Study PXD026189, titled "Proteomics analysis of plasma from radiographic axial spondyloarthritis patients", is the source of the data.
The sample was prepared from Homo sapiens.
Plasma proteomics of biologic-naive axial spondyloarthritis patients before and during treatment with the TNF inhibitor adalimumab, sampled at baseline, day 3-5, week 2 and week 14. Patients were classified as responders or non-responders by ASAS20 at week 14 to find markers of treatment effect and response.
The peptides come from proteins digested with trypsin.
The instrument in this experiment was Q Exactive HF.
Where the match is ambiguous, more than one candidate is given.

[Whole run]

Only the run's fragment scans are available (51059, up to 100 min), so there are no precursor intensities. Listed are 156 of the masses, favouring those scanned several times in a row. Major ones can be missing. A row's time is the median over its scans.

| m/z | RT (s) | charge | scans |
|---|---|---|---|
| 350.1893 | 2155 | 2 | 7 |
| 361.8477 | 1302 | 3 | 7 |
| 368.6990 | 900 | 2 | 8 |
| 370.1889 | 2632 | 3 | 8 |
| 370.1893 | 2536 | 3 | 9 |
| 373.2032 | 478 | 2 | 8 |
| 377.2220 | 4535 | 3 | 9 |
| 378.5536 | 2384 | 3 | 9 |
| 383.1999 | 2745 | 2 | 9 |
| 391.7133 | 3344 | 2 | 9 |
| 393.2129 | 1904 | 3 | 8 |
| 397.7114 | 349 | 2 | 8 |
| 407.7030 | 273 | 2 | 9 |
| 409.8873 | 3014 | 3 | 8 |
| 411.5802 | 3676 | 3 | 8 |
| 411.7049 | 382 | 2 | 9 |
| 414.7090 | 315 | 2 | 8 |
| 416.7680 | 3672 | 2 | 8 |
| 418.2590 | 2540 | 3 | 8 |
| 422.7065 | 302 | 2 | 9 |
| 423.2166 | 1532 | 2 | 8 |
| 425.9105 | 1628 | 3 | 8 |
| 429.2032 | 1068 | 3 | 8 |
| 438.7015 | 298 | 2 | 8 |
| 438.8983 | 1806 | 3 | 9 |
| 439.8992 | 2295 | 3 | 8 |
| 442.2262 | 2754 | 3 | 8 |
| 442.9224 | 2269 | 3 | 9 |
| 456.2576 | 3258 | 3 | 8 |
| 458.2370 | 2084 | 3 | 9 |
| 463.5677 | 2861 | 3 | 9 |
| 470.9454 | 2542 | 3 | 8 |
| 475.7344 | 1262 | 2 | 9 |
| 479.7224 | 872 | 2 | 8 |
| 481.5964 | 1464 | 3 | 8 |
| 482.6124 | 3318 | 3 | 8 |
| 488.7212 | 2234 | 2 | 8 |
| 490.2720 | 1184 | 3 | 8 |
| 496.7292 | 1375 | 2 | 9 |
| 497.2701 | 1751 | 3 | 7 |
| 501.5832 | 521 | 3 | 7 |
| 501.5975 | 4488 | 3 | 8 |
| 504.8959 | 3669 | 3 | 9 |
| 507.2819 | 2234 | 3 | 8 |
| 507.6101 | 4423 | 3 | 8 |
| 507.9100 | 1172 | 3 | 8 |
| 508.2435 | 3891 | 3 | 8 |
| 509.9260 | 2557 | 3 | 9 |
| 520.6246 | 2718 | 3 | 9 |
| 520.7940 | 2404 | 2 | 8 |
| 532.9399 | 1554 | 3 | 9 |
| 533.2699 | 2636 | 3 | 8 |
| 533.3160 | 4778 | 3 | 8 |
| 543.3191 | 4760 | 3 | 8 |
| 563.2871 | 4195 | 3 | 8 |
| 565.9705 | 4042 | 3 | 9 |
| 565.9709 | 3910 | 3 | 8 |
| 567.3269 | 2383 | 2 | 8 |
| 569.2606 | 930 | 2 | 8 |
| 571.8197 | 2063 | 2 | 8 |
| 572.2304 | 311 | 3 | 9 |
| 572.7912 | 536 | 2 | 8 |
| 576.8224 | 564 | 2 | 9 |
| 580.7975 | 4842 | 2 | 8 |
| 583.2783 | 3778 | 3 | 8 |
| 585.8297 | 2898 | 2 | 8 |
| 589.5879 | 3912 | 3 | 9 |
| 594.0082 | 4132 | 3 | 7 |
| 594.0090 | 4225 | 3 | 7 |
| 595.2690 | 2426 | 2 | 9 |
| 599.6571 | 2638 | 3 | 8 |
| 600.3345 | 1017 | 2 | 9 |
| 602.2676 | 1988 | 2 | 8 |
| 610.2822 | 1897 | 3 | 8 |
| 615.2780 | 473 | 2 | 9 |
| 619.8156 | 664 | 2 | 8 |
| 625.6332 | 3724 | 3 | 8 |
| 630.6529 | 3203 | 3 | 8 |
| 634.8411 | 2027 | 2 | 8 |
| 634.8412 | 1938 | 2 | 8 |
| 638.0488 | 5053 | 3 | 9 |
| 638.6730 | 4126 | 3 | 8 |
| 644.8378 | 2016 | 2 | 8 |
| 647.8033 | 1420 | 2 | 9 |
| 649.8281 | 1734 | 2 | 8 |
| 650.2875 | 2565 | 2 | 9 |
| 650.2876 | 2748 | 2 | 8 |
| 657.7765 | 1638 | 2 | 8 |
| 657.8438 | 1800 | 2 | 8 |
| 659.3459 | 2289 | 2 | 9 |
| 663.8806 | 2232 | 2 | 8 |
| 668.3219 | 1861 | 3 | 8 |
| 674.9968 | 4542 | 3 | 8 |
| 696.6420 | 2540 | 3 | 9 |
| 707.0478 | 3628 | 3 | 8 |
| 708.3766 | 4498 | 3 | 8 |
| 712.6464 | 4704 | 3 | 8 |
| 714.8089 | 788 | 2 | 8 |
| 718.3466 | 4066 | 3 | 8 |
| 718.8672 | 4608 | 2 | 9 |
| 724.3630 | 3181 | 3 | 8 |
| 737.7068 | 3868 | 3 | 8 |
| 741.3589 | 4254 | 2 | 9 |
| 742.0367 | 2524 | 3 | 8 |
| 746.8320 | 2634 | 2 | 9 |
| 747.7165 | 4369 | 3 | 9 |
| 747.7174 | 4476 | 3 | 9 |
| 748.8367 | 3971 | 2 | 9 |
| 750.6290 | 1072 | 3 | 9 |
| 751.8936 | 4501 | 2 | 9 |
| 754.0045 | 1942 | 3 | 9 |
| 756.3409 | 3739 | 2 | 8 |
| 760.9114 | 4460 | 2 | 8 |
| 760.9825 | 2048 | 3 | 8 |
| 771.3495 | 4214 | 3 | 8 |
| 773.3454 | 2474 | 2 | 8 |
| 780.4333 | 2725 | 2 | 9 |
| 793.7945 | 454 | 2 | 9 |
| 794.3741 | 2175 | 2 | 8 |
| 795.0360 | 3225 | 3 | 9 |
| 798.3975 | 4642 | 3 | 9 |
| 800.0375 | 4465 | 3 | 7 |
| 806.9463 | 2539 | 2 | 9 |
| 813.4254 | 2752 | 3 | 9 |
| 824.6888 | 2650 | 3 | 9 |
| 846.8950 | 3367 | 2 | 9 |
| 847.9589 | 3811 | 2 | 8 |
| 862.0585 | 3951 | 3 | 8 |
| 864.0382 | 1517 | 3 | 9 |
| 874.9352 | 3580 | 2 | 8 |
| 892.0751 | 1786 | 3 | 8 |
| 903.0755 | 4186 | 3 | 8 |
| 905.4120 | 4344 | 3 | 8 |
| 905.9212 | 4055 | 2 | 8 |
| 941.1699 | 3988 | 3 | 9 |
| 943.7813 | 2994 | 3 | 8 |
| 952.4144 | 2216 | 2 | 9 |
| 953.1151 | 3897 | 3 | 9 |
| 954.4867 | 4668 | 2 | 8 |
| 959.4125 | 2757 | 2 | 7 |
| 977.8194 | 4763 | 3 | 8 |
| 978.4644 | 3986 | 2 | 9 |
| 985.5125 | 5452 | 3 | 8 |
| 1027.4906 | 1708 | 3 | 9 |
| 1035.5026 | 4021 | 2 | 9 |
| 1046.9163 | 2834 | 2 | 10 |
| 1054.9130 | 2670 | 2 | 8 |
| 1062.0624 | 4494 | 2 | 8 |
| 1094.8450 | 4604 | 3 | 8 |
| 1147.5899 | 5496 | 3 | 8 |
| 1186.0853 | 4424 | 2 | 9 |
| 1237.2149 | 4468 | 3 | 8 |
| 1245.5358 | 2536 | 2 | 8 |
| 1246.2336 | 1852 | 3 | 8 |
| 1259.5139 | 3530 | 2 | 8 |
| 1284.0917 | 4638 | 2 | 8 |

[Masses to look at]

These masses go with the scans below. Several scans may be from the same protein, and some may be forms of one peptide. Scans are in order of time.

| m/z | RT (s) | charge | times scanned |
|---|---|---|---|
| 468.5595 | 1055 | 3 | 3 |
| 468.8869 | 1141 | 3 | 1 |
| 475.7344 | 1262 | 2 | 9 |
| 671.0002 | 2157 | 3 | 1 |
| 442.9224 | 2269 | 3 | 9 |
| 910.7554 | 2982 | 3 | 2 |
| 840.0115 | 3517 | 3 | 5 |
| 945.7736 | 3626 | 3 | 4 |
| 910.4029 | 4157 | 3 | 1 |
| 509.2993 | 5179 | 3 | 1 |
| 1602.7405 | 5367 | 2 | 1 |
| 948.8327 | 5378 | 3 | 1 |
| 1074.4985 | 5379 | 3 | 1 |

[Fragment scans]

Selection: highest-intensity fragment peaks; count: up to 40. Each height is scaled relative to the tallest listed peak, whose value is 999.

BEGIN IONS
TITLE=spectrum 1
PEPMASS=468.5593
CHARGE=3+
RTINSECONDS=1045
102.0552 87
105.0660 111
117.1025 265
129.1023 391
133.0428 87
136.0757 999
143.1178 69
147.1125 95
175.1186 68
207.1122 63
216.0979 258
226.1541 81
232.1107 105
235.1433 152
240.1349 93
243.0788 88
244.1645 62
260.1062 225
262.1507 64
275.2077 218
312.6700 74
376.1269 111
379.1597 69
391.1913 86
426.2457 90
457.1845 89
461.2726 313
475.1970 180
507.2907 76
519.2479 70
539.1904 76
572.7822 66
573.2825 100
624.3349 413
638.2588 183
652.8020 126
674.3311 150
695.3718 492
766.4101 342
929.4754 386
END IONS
Call: VC[+57.0215]SQYAAYGEKK, very strong
Peak annotations: {"Y immonium": 136.0757, "y(6)": 695.3718, "y(5)": 624.3349, "y(1)-H2O": 129.1023, "y(8)": 929.4754, "y(7)": 766.4101, "y(4)": 461.2726, "internal SQ": 216.0979, "b(2)": 260.1062, "y(2)": 275.2077, "b(5)": 638.2588, "b(4)": 475.1970, "y(11)(2+)": 652.8020, "internal C[+57.0215]SQ": 376.1269, "a(2)": 232.1107, "y(1)": 147.1125, "b(4)-H2O": 457.1845, "C(cam) immonium": 133.0428, "E immonium": 102.0552, "internal C[+57.0215]SQY": 539.1904, "y(5)(2+)": 312.6700, "internal SQY": 379.1597, "y(10)(2+)": 572.7822}

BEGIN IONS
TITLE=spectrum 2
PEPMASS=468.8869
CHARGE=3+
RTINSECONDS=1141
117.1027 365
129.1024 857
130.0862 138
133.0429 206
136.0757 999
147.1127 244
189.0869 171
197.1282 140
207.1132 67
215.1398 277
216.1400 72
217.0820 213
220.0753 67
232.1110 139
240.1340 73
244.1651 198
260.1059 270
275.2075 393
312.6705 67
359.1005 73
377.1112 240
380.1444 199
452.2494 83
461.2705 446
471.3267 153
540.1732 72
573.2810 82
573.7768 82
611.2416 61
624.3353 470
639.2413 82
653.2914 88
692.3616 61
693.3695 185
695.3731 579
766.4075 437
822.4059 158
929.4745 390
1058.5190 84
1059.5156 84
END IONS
Relative to scan 1, the neutral mass is about 0.98 Da heavier. Recurring here: that scan's y(1), y(2), y(4), y(5), y(5)(2+), y(6), y(7) and y(8). Shifted by that mass, divided by the ion's charge: scan 1's b(5) to 639.2413, y(10)(2+) to 573.2810, y(11)(2+) to 653.2914.
Call: VC[+57.0215]SQ[+0.9840]YAAYGEKK, very strong
Peak annotations: {"Y immonium": 136.0757, "y(1)-H2O": 129.1024, "y(6)": 695.3731, "y(5)": 624.3353, "y(4)": 461.2705, "y(7)": 766.4075, "y(2)": 275.2075, "y(8)": 929.4745, "b(2)": 260.1059, "y(1)": 147.1127, "internal C[+57.0215]SQ[+0.9840]": 377.1112, "internal SQ[+0.9840]": 217.0820, "C(cam) immonium": 133.0429, "internal SQ[+0.9840]Y": 380.1444, "internal SQ[+0.9840]-CO": 189.0869, "a(2)": 232.1110, "y(1)-NH3": 130.0862, "y(11)(2+)": 653.2914, "y(9) M+1": 1059.5156, "y(9)": 1058.5190, "y(10)(2+)": 573.2810, "b(5)": 639.2413, "internal C[+57.0215]SQ[+0.9840]-H2O": 359.1005, "internal C[+57.0215]SQ[+0.9840]Y": 540.1732, "y(5)(2+)": 312.6705}

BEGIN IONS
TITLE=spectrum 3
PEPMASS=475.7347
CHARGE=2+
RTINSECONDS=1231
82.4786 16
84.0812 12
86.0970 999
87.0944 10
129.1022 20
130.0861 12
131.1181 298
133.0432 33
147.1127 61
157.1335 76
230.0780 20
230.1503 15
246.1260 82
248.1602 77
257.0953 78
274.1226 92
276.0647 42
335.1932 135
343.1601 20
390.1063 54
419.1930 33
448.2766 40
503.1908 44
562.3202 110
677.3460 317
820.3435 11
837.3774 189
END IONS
Call: LC[+57.0215]DNLSTK, very strong
Peak annotations: {"L/I immonium": 86.0970, "y(6)": 677.3460, "y(7)": 837.3774, "y(3)": 335.1932, "y(5)": 562.3202, "b(2)": 274.1226, "a(2)": 246.1260, "y(2)": 248.1602, "y(1)": 147.1127, "internal C[+57.0215]DN": 390.1063, "b(4)": 503.1908, "internal C[+57.0215]D": 276.0647, "y(4)": 448.2766, "C(cam) immonium": 133.0432, "y(7)(2+)": 419.1930, "y(1)-H2O": 129.1022, "internal DN": 230.0780, "internal DNL": 343.1601, "y(2)-H2O": 230.1503, "y(1)-NH3": 130.0861, "K-NH3 immonium": 84.0812, "y(7)-NH3": 820.3435}

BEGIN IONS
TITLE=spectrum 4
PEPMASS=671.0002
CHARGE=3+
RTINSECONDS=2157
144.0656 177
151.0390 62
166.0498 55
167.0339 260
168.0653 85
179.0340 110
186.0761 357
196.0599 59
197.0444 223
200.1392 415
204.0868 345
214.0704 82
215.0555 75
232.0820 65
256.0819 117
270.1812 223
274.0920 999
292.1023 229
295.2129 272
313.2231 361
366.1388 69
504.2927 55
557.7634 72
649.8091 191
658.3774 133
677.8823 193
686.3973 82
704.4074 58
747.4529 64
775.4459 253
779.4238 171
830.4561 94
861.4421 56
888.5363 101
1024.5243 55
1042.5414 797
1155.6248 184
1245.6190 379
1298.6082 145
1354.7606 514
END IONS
Call: AKLPDATPTELAK with O-linked sugar of composition HexNAc1Hex1NeuAc1 (+656.228 Da) (unlocalised), strong
Peak annotations: {"ox NeuAc-H2O": 274.0920, "y(10)": 1042.5414, "Y0": 1354.7606, "b(2)": 200.1392, "b(3)": 313.2231, "ox HexNAc-H2O": 186.0761, "ox HexNAc": 204.0868, "b(3)-H2O": 295.2129, "ox NeuAc": 292.1023, "Y0(2+)": 677.8823, "y(11)": 1155.6248, "ox HexNAc fragment": 144.0656, "Y1(2+)": 779.4238, "y(6)": 658.3774, "y(8)": 830.4561, "ox HexNAc-2H2O": 168.0653, "ox HexHexNAc": 366.1388, "b(10)": 1024.5243}

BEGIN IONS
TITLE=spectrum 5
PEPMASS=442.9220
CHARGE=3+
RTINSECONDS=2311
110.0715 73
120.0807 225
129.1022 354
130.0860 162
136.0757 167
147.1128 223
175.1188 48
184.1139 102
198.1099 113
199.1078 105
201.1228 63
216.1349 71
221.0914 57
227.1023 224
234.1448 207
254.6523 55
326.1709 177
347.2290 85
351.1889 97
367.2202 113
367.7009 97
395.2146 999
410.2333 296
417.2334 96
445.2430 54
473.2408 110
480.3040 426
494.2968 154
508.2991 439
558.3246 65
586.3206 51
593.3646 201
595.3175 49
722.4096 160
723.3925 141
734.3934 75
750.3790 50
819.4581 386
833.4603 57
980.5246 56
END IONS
Call: RTHLPEVFLSK, very strong
Peak annotations: {"b(3)": 395.2146, "b(4)": 508.2991, "a(4)": 480.3040, "y(7)": 819.4581, "y(1)-H2O": 129.1022, "y(7)(2+)": 410.2333, "F immonium": 120.0807, "internal PE": 227.1023, "y(1)": 147.1128, "y(2)": 234.1448, "y(5)": 593.3646, "internal PEV": 326.1709, "y(1)-NH3": 130.0860, "y(6)": 722.4096, "y(4)": 494.2968, "a(3)": 367.2202, "b(3)(2+)": 198.1099, "internal PEVF": 473.2408, "internal PE-CO": 199.1078, "b(6)(2+)": 367.7009, "b(7)(2+)": 417.2334, "y(3)": 347.2290, "b(6)": 734.3934, "H immonium": 110.0715, "y(2)-H2O": 216.1349, "internal LS": 201.1228, "b(7)": 833.4603, "b(8)": 980.5246, "b(4)(2+)": 254.6523, "internal PEVFL": 586.3206}

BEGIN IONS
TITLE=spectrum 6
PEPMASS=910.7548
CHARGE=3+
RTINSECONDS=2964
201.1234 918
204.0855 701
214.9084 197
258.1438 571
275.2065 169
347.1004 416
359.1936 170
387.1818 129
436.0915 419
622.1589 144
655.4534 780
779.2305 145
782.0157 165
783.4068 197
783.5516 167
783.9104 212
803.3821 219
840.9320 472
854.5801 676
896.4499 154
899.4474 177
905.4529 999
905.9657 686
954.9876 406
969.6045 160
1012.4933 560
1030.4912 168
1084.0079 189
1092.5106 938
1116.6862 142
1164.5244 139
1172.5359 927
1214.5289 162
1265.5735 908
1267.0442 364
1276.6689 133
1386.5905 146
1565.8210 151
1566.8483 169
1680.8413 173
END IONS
Call: SLGEC[+57.0215]C[+57.0215]DVEDSTTC[+57.0215]FN[+0.9840]AKGPLLKK, very strong
Peak annotations: {"y(16)(2+)": 905.4529, "y(19)(2+)": 1092.5106, "y(20)(2+)": 1172.5359, "b(2)": 201.1234, "y(22)(2+)": 1265.5735, "y(6)": 655.4534, "y(8)": 854.5801, "b(3)": 258.1438, "y(18)(2+)": 1012.4933, "y(15)(2+)": 840.9320, "internal C[+57.0215]C[+57.0215]D": 436.0915, "internal GEC[+57.0215]": 347.1004, "y(17)(2+)": 954.9876, "y(14)(2+) M+1": 783.9104, "y(14)(2+)": 783.4068, "y(19)-NH3(2+)": 1084.0079, "y(15)": 1680.8413, "a(4)": 359.1936, "y(2)": 275.2065, "y(7)": 783.5516, "y(9)": 969.6045, "y(16)-H2O(2+)": 896.4499, "y(14)": 1565.8210, "y(10)": 1116.6862, "b(4)": 387.1818}

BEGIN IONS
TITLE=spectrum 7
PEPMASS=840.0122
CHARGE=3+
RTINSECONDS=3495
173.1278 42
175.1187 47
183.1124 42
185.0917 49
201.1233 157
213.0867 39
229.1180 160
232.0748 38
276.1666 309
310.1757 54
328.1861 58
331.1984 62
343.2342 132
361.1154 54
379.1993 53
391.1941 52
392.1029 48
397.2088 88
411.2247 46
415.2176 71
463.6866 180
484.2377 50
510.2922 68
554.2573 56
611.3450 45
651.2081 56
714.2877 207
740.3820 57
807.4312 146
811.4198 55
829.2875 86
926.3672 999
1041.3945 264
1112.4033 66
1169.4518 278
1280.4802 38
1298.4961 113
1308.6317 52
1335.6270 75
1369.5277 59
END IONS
Call: EVVSLTEAC[+57.0215]C[+57.0215]AEGADPDC[+57.0215]YDTR, very strong
Peak annotations: {"y(7)": 926.3672, "y(2)": 276.1666, "y(10)": 1169.4518, "y(8)": 1041.3945, "y(5)": 714.2877, "y(7)(2+)": 463.6866, "b(2)": 229.1180, "a(2)": 201.1233, "y(11)": 1298.4961, "b(4)-H2O": 397.2088, "b(4)": 415.2176, "b(5)-H2O": 510.2922, "y(12)": 1369.5277, "b(3)": 328.1861, "b(7)-H2O": 740.3820, "y(4)": 554.2573, "internal PDC[+57.0215]YD": 651.2081, "b(8)-H2O": 811.4198, "b(3)-H2O": 310.1757, "internal EAC[+57.0215]": 361.1154, "y(3)": 391.1941, "internal DP-CO": 185.0917, "internal AC[+57.0215]C[+57.0215]": 392.1029, "y(1)": 175.1187, "b(6)-H2O": 611.3450, "internal DP": 213.0867, "y(11)-H2O": 1280.4802, "internal AC[+57.0215]": 232.0748}

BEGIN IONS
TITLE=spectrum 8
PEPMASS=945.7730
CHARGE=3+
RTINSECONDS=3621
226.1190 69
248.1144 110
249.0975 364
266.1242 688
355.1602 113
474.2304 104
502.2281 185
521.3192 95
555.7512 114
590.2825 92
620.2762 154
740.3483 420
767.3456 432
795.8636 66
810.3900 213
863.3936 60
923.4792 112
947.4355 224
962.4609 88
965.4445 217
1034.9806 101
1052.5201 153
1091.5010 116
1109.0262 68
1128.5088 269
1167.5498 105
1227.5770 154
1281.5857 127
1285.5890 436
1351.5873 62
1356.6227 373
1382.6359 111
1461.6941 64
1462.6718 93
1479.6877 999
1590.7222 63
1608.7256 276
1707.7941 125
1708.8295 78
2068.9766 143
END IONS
Call: HQPQEFPTYVEPTNDEIC[+57.0215]EAFRK, very strong
Peak annotations: {"y(12)": 1479.6877, "b(2)": 266.1242, "y(21)(2+)": 1285.5890, "b(6)": 767.3456, "y(12)(2+)": 740.3483, "b(11)": 1356.6227, "b(2)-NH3": 249.0975, "y(13)": 1608.7256, "b(9)": 1128.5088, "b(8)-H2O": 947.4355, "b(8)": 965.4445, "y(6)": 810.3900, "internal PQEF": 502.2281, "b(5)": 620.2762, "b(10)": 1227.5770, "y(8)": 1052.5201, "y(17)": 2068.9766, "y(10)": 1281.5857, "y(14)": 1707.7941, "b(9)-H2O(2+)": 555.7512, "internal PQE": 355.1602, "y(7)": 923.4792, "y(11)": 1382.6359, "b(2)-H2O": 248.1144, "y(9)": 1167.5498, "y(17)(2+)": 1034.9806, "y(4)": 521.3192, "y(12)-NH3": 1462.6718, "internal PTYVE": 590.2825, "internal QP": 226.1190, "y(13)-H2O(2+)": 795.8636, "y(13)-H2O": 1590.7222}

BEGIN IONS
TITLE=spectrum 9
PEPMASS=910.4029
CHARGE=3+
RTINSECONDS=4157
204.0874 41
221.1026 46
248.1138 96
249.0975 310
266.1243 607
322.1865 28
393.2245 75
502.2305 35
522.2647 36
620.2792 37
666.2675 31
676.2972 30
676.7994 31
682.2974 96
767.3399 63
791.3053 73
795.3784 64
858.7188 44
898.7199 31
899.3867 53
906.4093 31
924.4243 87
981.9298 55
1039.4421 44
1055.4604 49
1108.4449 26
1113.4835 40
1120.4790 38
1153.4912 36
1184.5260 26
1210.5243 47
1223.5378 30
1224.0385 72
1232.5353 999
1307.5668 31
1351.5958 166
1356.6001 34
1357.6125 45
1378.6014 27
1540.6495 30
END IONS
Against scan 8, this peptide measures about 106.11 Da lighter. Shared peaks include scan 8's b(2), b(5) and b(6). Moved by the same mass, divided by the ion's charge: that scan's y(17)(2+) to 981.9298 (y(16)(2+) here), y(21)(2+) to 1232.5353 (y(20)(2+) here).
Call: HQPQEFPTYVEPTNDEIC[+57.0215]EAFR with a sodium ion in place of a proton (+21.982 Da) (unlocalised), strong
Peak annotations: {"y(20)(2+)": 1232.5353, "b(2)": 266.1243, "b(2)-NH3": 249.0975, "y(11)": 1351.5958, "b(2)-H2O": 248.1138, "y(5)": 682.2974, "y(7)": 924.4243, "y(3)": 393.2245, "y(20)-NH3(2+)": 1224.0385, "y(6)": 795.3784, "b(6)": 767.3399, "y(16)(2+)": 981.9298, "y(17)(2+)": 1055.4604, "y(8)": 1039.4421, "b(5)": 620.2792, "y(4)": 522.2647, "y(9)": 1153.4912, "internal PQEF": 502.2305, "y(11)(2+) M+1": 676.7994, "y(7)-H2O": 906.4093, "y(11)(2+)": 676.2972, "y(20)-H2O(2+)": 1223.5378, "y(2)": 322.1865, "b(11)": 1378.6014}

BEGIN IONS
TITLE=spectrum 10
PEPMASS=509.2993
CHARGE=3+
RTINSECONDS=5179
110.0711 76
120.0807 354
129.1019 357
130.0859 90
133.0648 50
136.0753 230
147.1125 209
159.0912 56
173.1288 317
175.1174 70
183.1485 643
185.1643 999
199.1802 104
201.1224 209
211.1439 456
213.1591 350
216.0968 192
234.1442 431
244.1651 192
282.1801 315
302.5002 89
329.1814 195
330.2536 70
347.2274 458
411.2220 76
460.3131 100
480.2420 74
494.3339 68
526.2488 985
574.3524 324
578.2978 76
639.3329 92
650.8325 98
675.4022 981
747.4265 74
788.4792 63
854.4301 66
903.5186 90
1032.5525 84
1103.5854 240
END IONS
Call: VLPLAEDITNILSK, very strong
Peak annotations: {"a(2)": 185.1643, "internal PLAED": 526.2488, "y(6)": 675.4022, "internal LP-CO": 183.1485, "y(3)": 347.2274, "internal LP": 211.1439, "y(2)": 234.1442, "y(1)-H2O": 129.1019, "b(2)": 213.1591, "y(5)": 574.3524, "internal LS-CO": 173.1288, "internal PLA": 282.1801, "y(10)": 1103.5854, "internal LS": 201.1224, "y(1)": 147.1125, "internal ITN": 329.1814, "internal TN": 216.0968, "y(4)": 460.3131, "internal PLAEDI": 639.3329, "y(1)-NH3": 130.0859, "y(8)": 903.5186, "y(9)": 1032.5525, "internal PLAE": 411.2220, "b(5)": 494.3339, "y(7)": 788.4792}

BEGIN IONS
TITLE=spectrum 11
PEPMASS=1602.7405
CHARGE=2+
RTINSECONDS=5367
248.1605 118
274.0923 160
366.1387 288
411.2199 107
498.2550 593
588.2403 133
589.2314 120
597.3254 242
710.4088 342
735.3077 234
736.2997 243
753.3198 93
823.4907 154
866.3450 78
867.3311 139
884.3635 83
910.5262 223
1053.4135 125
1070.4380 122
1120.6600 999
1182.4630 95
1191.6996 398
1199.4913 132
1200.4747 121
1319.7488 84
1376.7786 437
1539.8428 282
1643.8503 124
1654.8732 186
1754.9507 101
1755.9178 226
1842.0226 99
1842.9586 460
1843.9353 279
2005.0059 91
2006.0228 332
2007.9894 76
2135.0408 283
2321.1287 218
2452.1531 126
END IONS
Call: EYANQFMWEYSTN[+0.9840]YGQAPLSLLVSYTK, very strong
Peak annotations: {"y(10)": 1120.6600, "y(4)": 498.2550, "y(17)": 1842.9586, "y(13)": 1376.7786, "y(11)": 1191.6996, "y(6)": 710.4088, "y(18)": 2006.0228, "y(19)": 2135.0408, "y(14)": 1539.8428, "b(6)-NH3": 736.2997, "y(5)": 597.3254, "b(6)-H2O": 735.3077, "y(16)": 1755.9178, "y(8)": 910.5262, "y(20)": 2321.1287, "y(15)": 1654.8732, "y(7)": 823.4907, "b(7)-NH3": 867.3311, "b(5)-H2O": 588.2403, "b(9)": 1199.4913, "y(21)": 2452.1531, "b(8)-NH3": 1053.4135, "b(8)": 1070.4380, "b(5)-NH3": 589.2314, "y(2)": 248.1605, "y(3)": 411.2199, "b(9)-NH3": 1182.4630, "b(6)": 753.3198, "y(12)": 1319.7488, "b(7)": 884.3635, "b(7)-H2O": 866.3450}

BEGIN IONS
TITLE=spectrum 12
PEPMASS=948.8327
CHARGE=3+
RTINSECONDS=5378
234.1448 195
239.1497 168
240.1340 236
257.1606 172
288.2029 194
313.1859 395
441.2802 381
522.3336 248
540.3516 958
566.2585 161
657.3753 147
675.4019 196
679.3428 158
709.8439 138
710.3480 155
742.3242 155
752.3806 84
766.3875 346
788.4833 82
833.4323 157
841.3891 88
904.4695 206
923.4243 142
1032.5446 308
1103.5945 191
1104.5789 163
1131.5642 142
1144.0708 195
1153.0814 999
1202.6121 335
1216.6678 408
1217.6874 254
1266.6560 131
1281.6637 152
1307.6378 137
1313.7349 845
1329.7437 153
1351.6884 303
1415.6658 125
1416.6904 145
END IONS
Call: LAQKVPTADLEDVLPLAEDITNILSK and a calcium ion in place of two protons (+37.947 Da), position not fixed by the fragments, weak
Peak annotations: {"y(21)(2+)": 1153.0814, "b(5)": 540.3516, "y(12)": 1313.7349, "y(11)": 1216.6678, "b(3)": 313.1859, "b(4)": 441.2802, "b(14)(2+)": 766.3875, "y(22)(2+)": 1202.6121, "y(9)": 1032.5446, "b(5)-H2O": 522.3336, "y(16)(2+)": 904.4695, "y(6)": 675.4019, "y(2)": 234.1448, "y(21)-H2O(2+)": 1144.0708, "y(10)": 1103.5945, "internal QK": 257.1606, "b(13)(2+) M+1": 710.3480, "y(12)(2+)": 657.3753, "b(13)(2+)": 709.8439, "y(23)(2+)": 1266.6560, "y(7)": 788.4833}

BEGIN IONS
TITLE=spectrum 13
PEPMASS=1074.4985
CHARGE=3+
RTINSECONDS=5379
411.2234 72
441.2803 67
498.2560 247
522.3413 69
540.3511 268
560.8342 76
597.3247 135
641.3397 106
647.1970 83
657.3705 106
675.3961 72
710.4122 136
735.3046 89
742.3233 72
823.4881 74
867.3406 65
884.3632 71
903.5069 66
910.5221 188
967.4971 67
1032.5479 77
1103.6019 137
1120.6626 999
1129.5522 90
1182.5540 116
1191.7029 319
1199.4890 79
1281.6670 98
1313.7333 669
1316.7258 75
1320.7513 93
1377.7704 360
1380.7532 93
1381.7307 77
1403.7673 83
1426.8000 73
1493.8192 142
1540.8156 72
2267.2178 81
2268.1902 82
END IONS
Call: EYANQFM[+15.9949]WEYSTNYGQ[+0.9840]APLSLLVSYTK picked at isotope +1, strong
Peak annotations: {"y(10)": 1120.6626, "y(13)": 1377.7704, "y(11)": 1191.7029, "y(4)": 498.2560, "y(8)": 910.5221, "y(6)": 710.4122, "y(5)": 597.3247, "y(12)": 1320.7513, "b(6)-H2O": 735.3046, "y(10)(2+)": 560.8342, "y(7)": 823.4881, "y(14)": 1540.8156, "y(3)": 411.2234}

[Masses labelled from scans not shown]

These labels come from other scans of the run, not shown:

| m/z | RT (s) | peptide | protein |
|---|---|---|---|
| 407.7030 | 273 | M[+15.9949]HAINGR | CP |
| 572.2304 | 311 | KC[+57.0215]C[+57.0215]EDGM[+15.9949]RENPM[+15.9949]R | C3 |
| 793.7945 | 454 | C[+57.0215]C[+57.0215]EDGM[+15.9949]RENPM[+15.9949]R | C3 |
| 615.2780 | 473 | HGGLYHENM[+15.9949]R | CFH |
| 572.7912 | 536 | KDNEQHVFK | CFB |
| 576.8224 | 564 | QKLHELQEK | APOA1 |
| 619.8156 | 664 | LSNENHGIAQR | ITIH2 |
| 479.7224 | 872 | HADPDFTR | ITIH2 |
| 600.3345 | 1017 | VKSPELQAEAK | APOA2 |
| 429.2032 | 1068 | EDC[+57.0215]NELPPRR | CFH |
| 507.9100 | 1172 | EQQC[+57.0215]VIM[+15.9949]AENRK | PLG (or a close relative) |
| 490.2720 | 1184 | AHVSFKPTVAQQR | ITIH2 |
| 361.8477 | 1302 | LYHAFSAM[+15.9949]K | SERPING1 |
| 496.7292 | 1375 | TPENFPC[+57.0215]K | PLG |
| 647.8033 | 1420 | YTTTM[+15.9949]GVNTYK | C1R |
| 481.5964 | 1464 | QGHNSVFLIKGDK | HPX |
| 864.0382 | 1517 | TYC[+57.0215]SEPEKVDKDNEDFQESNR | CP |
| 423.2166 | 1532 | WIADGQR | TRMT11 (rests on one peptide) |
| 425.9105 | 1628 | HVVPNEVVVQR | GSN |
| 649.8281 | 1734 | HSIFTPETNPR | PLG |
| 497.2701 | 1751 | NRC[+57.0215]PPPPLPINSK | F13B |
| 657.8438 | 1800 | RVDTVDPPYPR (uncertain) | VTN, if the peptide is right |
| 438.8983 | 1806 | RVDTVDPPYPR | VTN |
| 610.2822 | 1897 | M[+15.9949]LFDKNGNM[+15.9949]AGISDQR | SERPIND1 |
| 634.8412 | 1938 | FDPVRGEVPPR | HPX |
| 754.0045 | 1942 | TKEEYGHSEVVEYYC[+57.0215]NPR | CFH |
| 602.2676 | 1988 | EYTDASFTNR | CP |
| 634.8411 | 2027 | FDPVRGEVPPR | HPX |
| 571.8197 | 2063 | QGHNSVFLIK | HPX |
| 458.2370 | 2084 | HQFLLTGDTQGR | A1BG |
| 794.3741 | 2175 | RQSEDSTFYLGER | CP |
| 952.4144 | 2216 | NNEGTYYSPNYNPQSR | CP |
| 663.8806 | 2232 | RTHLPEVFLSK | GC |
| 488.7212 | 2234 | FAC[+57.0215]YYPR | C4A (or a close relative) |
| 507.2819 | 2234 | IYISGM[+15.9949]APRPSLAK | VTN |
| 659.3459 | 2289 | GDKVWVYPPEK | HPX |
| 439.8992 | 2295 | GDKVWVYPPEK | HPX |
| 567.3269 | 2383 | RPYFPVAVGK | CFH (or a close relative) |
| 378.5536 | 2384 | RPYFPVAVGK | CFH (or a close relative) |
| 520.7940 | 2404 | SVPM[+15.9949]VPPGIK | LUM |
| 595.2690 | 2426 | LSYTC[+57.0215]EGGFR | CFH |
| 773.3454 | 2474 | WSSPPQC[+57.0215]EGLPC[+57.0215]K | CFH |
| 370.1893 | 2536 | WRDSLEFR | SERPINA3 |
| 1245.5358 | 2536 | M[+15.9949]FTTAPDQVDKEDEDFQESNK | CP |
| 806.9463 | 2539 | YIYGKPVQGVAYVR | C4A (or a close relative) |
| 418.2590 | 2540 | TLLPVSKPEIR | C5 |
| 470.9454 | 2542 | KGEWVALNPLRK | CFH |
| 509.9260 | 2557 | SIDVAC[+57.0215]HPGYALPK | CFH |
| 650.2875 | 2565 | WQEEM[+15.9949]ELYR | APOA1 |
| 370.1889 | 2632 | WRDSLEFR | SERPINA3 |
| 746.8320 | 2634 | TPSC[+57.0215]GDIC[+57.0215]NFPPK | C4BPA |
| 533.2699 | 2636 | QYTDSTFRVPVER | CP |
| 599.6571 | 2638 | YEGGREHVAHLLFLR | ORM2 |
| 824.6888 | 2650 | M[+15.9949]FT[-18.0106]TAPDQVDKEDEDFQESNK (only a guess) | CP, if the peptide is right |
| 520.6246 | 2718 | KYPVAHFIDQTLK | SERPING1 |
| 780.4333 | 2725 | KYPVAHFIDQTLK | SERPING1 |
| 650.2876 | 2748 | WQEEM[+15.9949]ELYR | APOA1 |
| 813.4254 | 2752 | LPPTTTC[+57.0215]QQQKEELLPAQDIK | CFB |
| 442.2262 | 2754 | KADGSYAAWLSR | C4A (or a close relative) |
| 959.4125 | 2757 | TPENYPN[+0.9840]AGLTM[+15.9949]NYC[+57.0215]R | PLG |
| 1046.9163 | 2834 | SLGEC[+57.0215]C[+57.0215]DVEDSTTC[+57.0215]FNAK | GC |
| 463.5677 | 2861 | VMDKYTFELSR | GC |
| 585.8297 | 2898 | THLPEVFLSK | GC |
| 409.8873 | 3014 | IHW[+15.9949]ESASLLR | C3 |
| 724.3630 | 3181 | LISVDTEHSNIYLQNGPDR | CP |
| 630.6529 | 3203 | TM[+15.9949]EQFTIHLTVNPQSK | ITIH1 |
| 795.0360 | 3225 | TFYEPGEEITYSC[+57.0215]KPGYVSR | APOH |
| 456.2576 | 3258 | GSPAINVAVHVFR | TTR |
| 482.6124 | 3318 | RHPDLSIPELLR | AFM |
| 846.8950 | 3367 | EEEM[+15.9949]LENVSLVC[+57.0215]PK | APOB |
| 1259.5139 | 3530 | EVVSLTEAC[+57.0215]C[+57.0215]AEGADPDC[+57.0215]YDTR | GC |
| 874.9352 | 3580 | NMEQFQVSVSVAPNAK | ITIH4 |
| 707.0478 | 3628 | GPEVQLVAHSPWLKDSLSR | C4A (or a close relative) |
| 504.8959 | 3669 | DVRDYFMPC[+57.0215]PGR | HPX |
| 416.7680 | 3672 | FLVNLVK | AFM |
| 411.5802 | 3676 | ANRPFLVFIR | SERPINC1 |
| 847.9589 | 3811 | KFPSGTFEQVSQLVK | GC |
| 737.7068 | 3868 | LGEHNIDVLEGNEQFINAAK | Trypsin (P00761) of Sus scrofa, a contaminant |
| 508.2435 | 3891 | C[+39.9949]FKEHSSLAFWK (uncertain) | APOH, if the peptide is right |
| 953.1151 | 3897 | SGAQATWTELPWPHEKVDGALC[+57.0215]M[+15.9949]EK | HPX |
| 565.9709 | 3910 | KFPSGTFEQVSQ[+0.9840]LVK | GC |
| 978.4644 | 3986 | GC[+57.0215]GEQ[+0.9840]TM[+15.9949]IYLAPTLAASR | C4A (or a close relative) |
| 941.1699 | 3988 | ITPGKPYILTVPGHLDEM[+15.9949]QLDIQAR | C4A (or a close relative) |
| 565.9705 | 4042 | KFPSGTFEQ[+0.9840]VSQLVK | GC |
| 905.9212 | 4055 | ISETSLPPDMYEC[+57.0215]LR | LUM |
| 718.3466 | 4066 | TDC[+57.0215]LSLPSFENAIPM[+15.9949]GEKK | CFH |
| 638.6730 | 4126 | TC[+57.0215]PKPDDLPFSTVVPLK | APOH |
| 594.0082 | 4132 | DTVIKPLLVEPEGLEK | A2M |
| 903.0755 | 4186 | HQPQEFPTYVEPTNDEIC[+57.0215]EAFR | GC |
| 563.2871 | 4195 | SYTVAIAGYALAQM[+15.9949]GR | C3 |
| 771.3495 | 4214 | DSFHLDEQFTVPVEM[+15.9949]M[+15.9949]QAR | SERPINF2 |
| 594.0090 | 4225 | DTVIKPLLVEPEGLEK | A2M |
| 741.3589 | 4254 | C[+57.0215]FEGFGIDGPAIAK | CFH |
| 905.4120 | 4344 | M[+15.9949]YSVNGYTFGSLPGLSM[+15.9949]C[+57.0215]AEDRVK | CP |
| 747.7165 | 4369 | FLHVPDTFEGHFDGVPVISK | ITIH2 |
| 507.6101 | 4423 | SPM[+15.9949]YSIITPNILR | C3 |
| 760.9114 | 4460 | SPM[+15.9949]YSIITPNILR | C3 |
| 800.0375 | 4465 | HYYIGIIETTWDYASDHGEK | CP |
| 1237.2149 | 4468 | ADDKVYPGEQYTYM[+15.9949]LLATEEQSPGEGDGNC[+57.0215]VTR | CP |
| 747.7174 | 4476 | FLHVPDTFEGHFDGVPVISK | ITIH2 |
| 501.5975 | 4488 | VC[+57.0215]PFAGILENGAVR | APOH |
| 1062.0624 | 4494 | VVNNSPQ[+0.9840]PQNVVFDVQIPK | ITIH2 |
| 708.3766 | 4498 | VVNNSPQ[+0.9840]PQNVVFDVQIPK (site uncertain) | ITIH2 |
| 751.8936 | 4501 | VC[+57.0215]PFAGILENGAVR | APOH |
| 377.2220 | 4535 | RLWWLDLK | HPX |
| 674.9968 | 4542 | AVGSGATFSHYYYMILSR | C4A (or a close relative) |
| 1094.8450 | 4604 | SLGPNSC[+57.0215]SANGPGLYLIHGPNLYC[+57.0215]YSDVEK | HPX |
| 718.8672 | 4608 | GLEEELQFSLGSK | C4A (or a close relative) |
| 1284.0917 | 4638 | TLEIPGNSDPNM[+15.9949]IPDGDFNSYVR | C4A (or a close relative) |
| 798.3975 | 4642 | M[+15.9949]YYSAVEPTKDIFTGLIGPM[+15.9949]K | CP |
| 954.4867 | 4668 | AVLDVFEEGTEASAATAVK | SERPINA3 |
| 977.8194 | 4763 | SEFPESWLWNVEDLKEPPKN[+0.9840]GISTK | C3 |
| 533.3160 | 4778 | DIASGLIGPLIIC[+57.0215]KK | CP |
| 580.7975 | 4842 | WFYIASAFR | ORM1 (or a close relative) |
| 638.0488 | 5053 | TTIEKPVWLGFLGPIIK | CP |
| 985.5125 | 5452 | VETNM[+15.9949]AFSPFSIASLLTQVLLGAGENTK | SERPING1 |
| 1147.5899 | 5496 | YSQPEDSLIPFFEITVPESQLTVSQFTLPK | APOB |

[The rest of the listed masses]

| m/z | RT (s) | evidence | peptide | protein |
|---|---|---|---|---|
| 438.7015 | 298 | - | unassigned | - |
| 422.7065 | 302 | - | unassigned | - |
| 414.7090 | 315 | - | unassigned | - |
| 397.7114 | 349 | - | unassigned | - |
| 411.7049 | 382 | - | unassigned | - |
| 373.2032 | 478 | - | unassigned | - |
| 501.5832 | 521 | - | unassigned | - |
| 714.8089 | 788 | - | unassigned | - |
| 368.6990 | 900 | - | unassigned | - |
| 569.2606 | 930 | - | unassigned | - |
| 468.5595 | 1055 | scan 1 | VC[+57.0215]SQYAAYGEKK | GC |
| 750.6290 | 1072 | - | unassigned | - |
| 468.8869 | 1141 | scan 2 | VC[+57.0215]SQ[+0.9840]YAAYGEKK | GC |
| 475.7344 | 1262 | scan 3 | LC[+57.0215]DNLSTK | GC |
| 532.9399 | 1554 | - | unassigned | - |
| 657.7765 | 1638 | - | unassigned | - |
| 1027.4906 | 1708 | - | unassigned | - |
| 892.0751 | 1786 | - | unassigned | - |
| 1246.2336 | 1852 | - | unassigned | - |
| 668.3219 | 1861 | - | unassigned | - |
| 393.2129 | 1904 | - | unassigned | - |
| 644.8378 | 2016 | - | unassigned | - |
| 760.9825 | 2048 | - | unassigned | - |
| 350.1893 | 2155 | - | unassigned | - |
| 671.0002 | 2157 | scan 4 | AKLPDATPTELAK with O-linked sugar of composition HexNAc1Hex1NeuAc1 (+656.228 Da) (unlocalised) | GC |
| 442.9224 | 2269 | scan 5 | RTHLPEVFLSK | GC |
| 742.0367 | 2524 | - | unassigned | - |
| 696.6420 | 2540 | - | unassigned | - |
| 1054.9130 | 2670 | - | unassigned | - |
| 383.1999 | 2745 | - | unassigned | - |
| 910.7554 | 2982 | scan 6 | SLGEC[+57.0215]C[+57.0215]DVEDSTTC[+57.0215]FN[+0.9840]AKGPLLKK | GC |
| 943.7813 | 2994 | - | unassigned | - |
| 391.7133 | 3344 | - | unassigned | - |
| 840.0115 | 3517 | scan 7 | EVVSLTEAC[+57.0215]C[+57.0215]AEGADPDC[+57.0215]YDTR | GC |
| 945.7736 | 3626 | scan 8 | HQPQEFPTYVEPTNDEIC[+57.0215]EAFRK | GC |
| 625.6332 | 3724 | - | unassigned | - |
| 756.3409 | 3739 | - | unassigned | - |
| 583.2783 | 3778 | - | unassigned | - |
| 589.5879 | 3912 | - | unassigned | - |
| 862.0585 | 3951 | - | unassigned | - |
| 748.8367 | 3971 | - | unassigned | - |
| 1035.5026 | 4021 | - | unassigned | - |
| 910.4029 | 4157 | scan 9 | HQPQEFPTYVEPTNDEIC[+57.0215]EAFR and a sodium ion in place of a proton (+21.982 Da), position not fixed by the fragments | GC |
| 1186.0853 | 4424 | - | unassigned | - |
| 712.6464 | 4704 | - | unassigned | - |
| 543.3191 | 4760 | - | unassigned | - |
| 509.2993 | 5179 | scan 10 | VLPLAEDITNILSK | GC |
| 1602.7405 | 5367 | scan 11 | EYANQFMWEYSTN[+0.9840]YGQAPLSLLVSYTK | GC |
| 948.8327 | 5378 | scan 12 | LAQKVPTADLEDVLPLAEDITNILSK with a calcium ion in place of two protons (+37.947 Da) (unlocalised) (only a guess) | GC, if the peptide is right |
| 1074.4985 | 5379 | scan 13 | EYANQFM[+15.9949]WEYSTNYGQ[+0.9840]APLSLLVSYTK picked at isotope +1 | GC |

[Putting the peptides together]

- Scans 1, 2, 3, 4, 5, 6, 7, 8, 9, 10, 11 and 13: 10 peptides of Vitamin D-binding protein (GC, P02774). These scans cover residues 66-87, 128-150, 154-180, 219-230, 251-264, 285-292, 353-363, 371-394 and 428-440 of its 474 residues. Scan 12 may belong here too.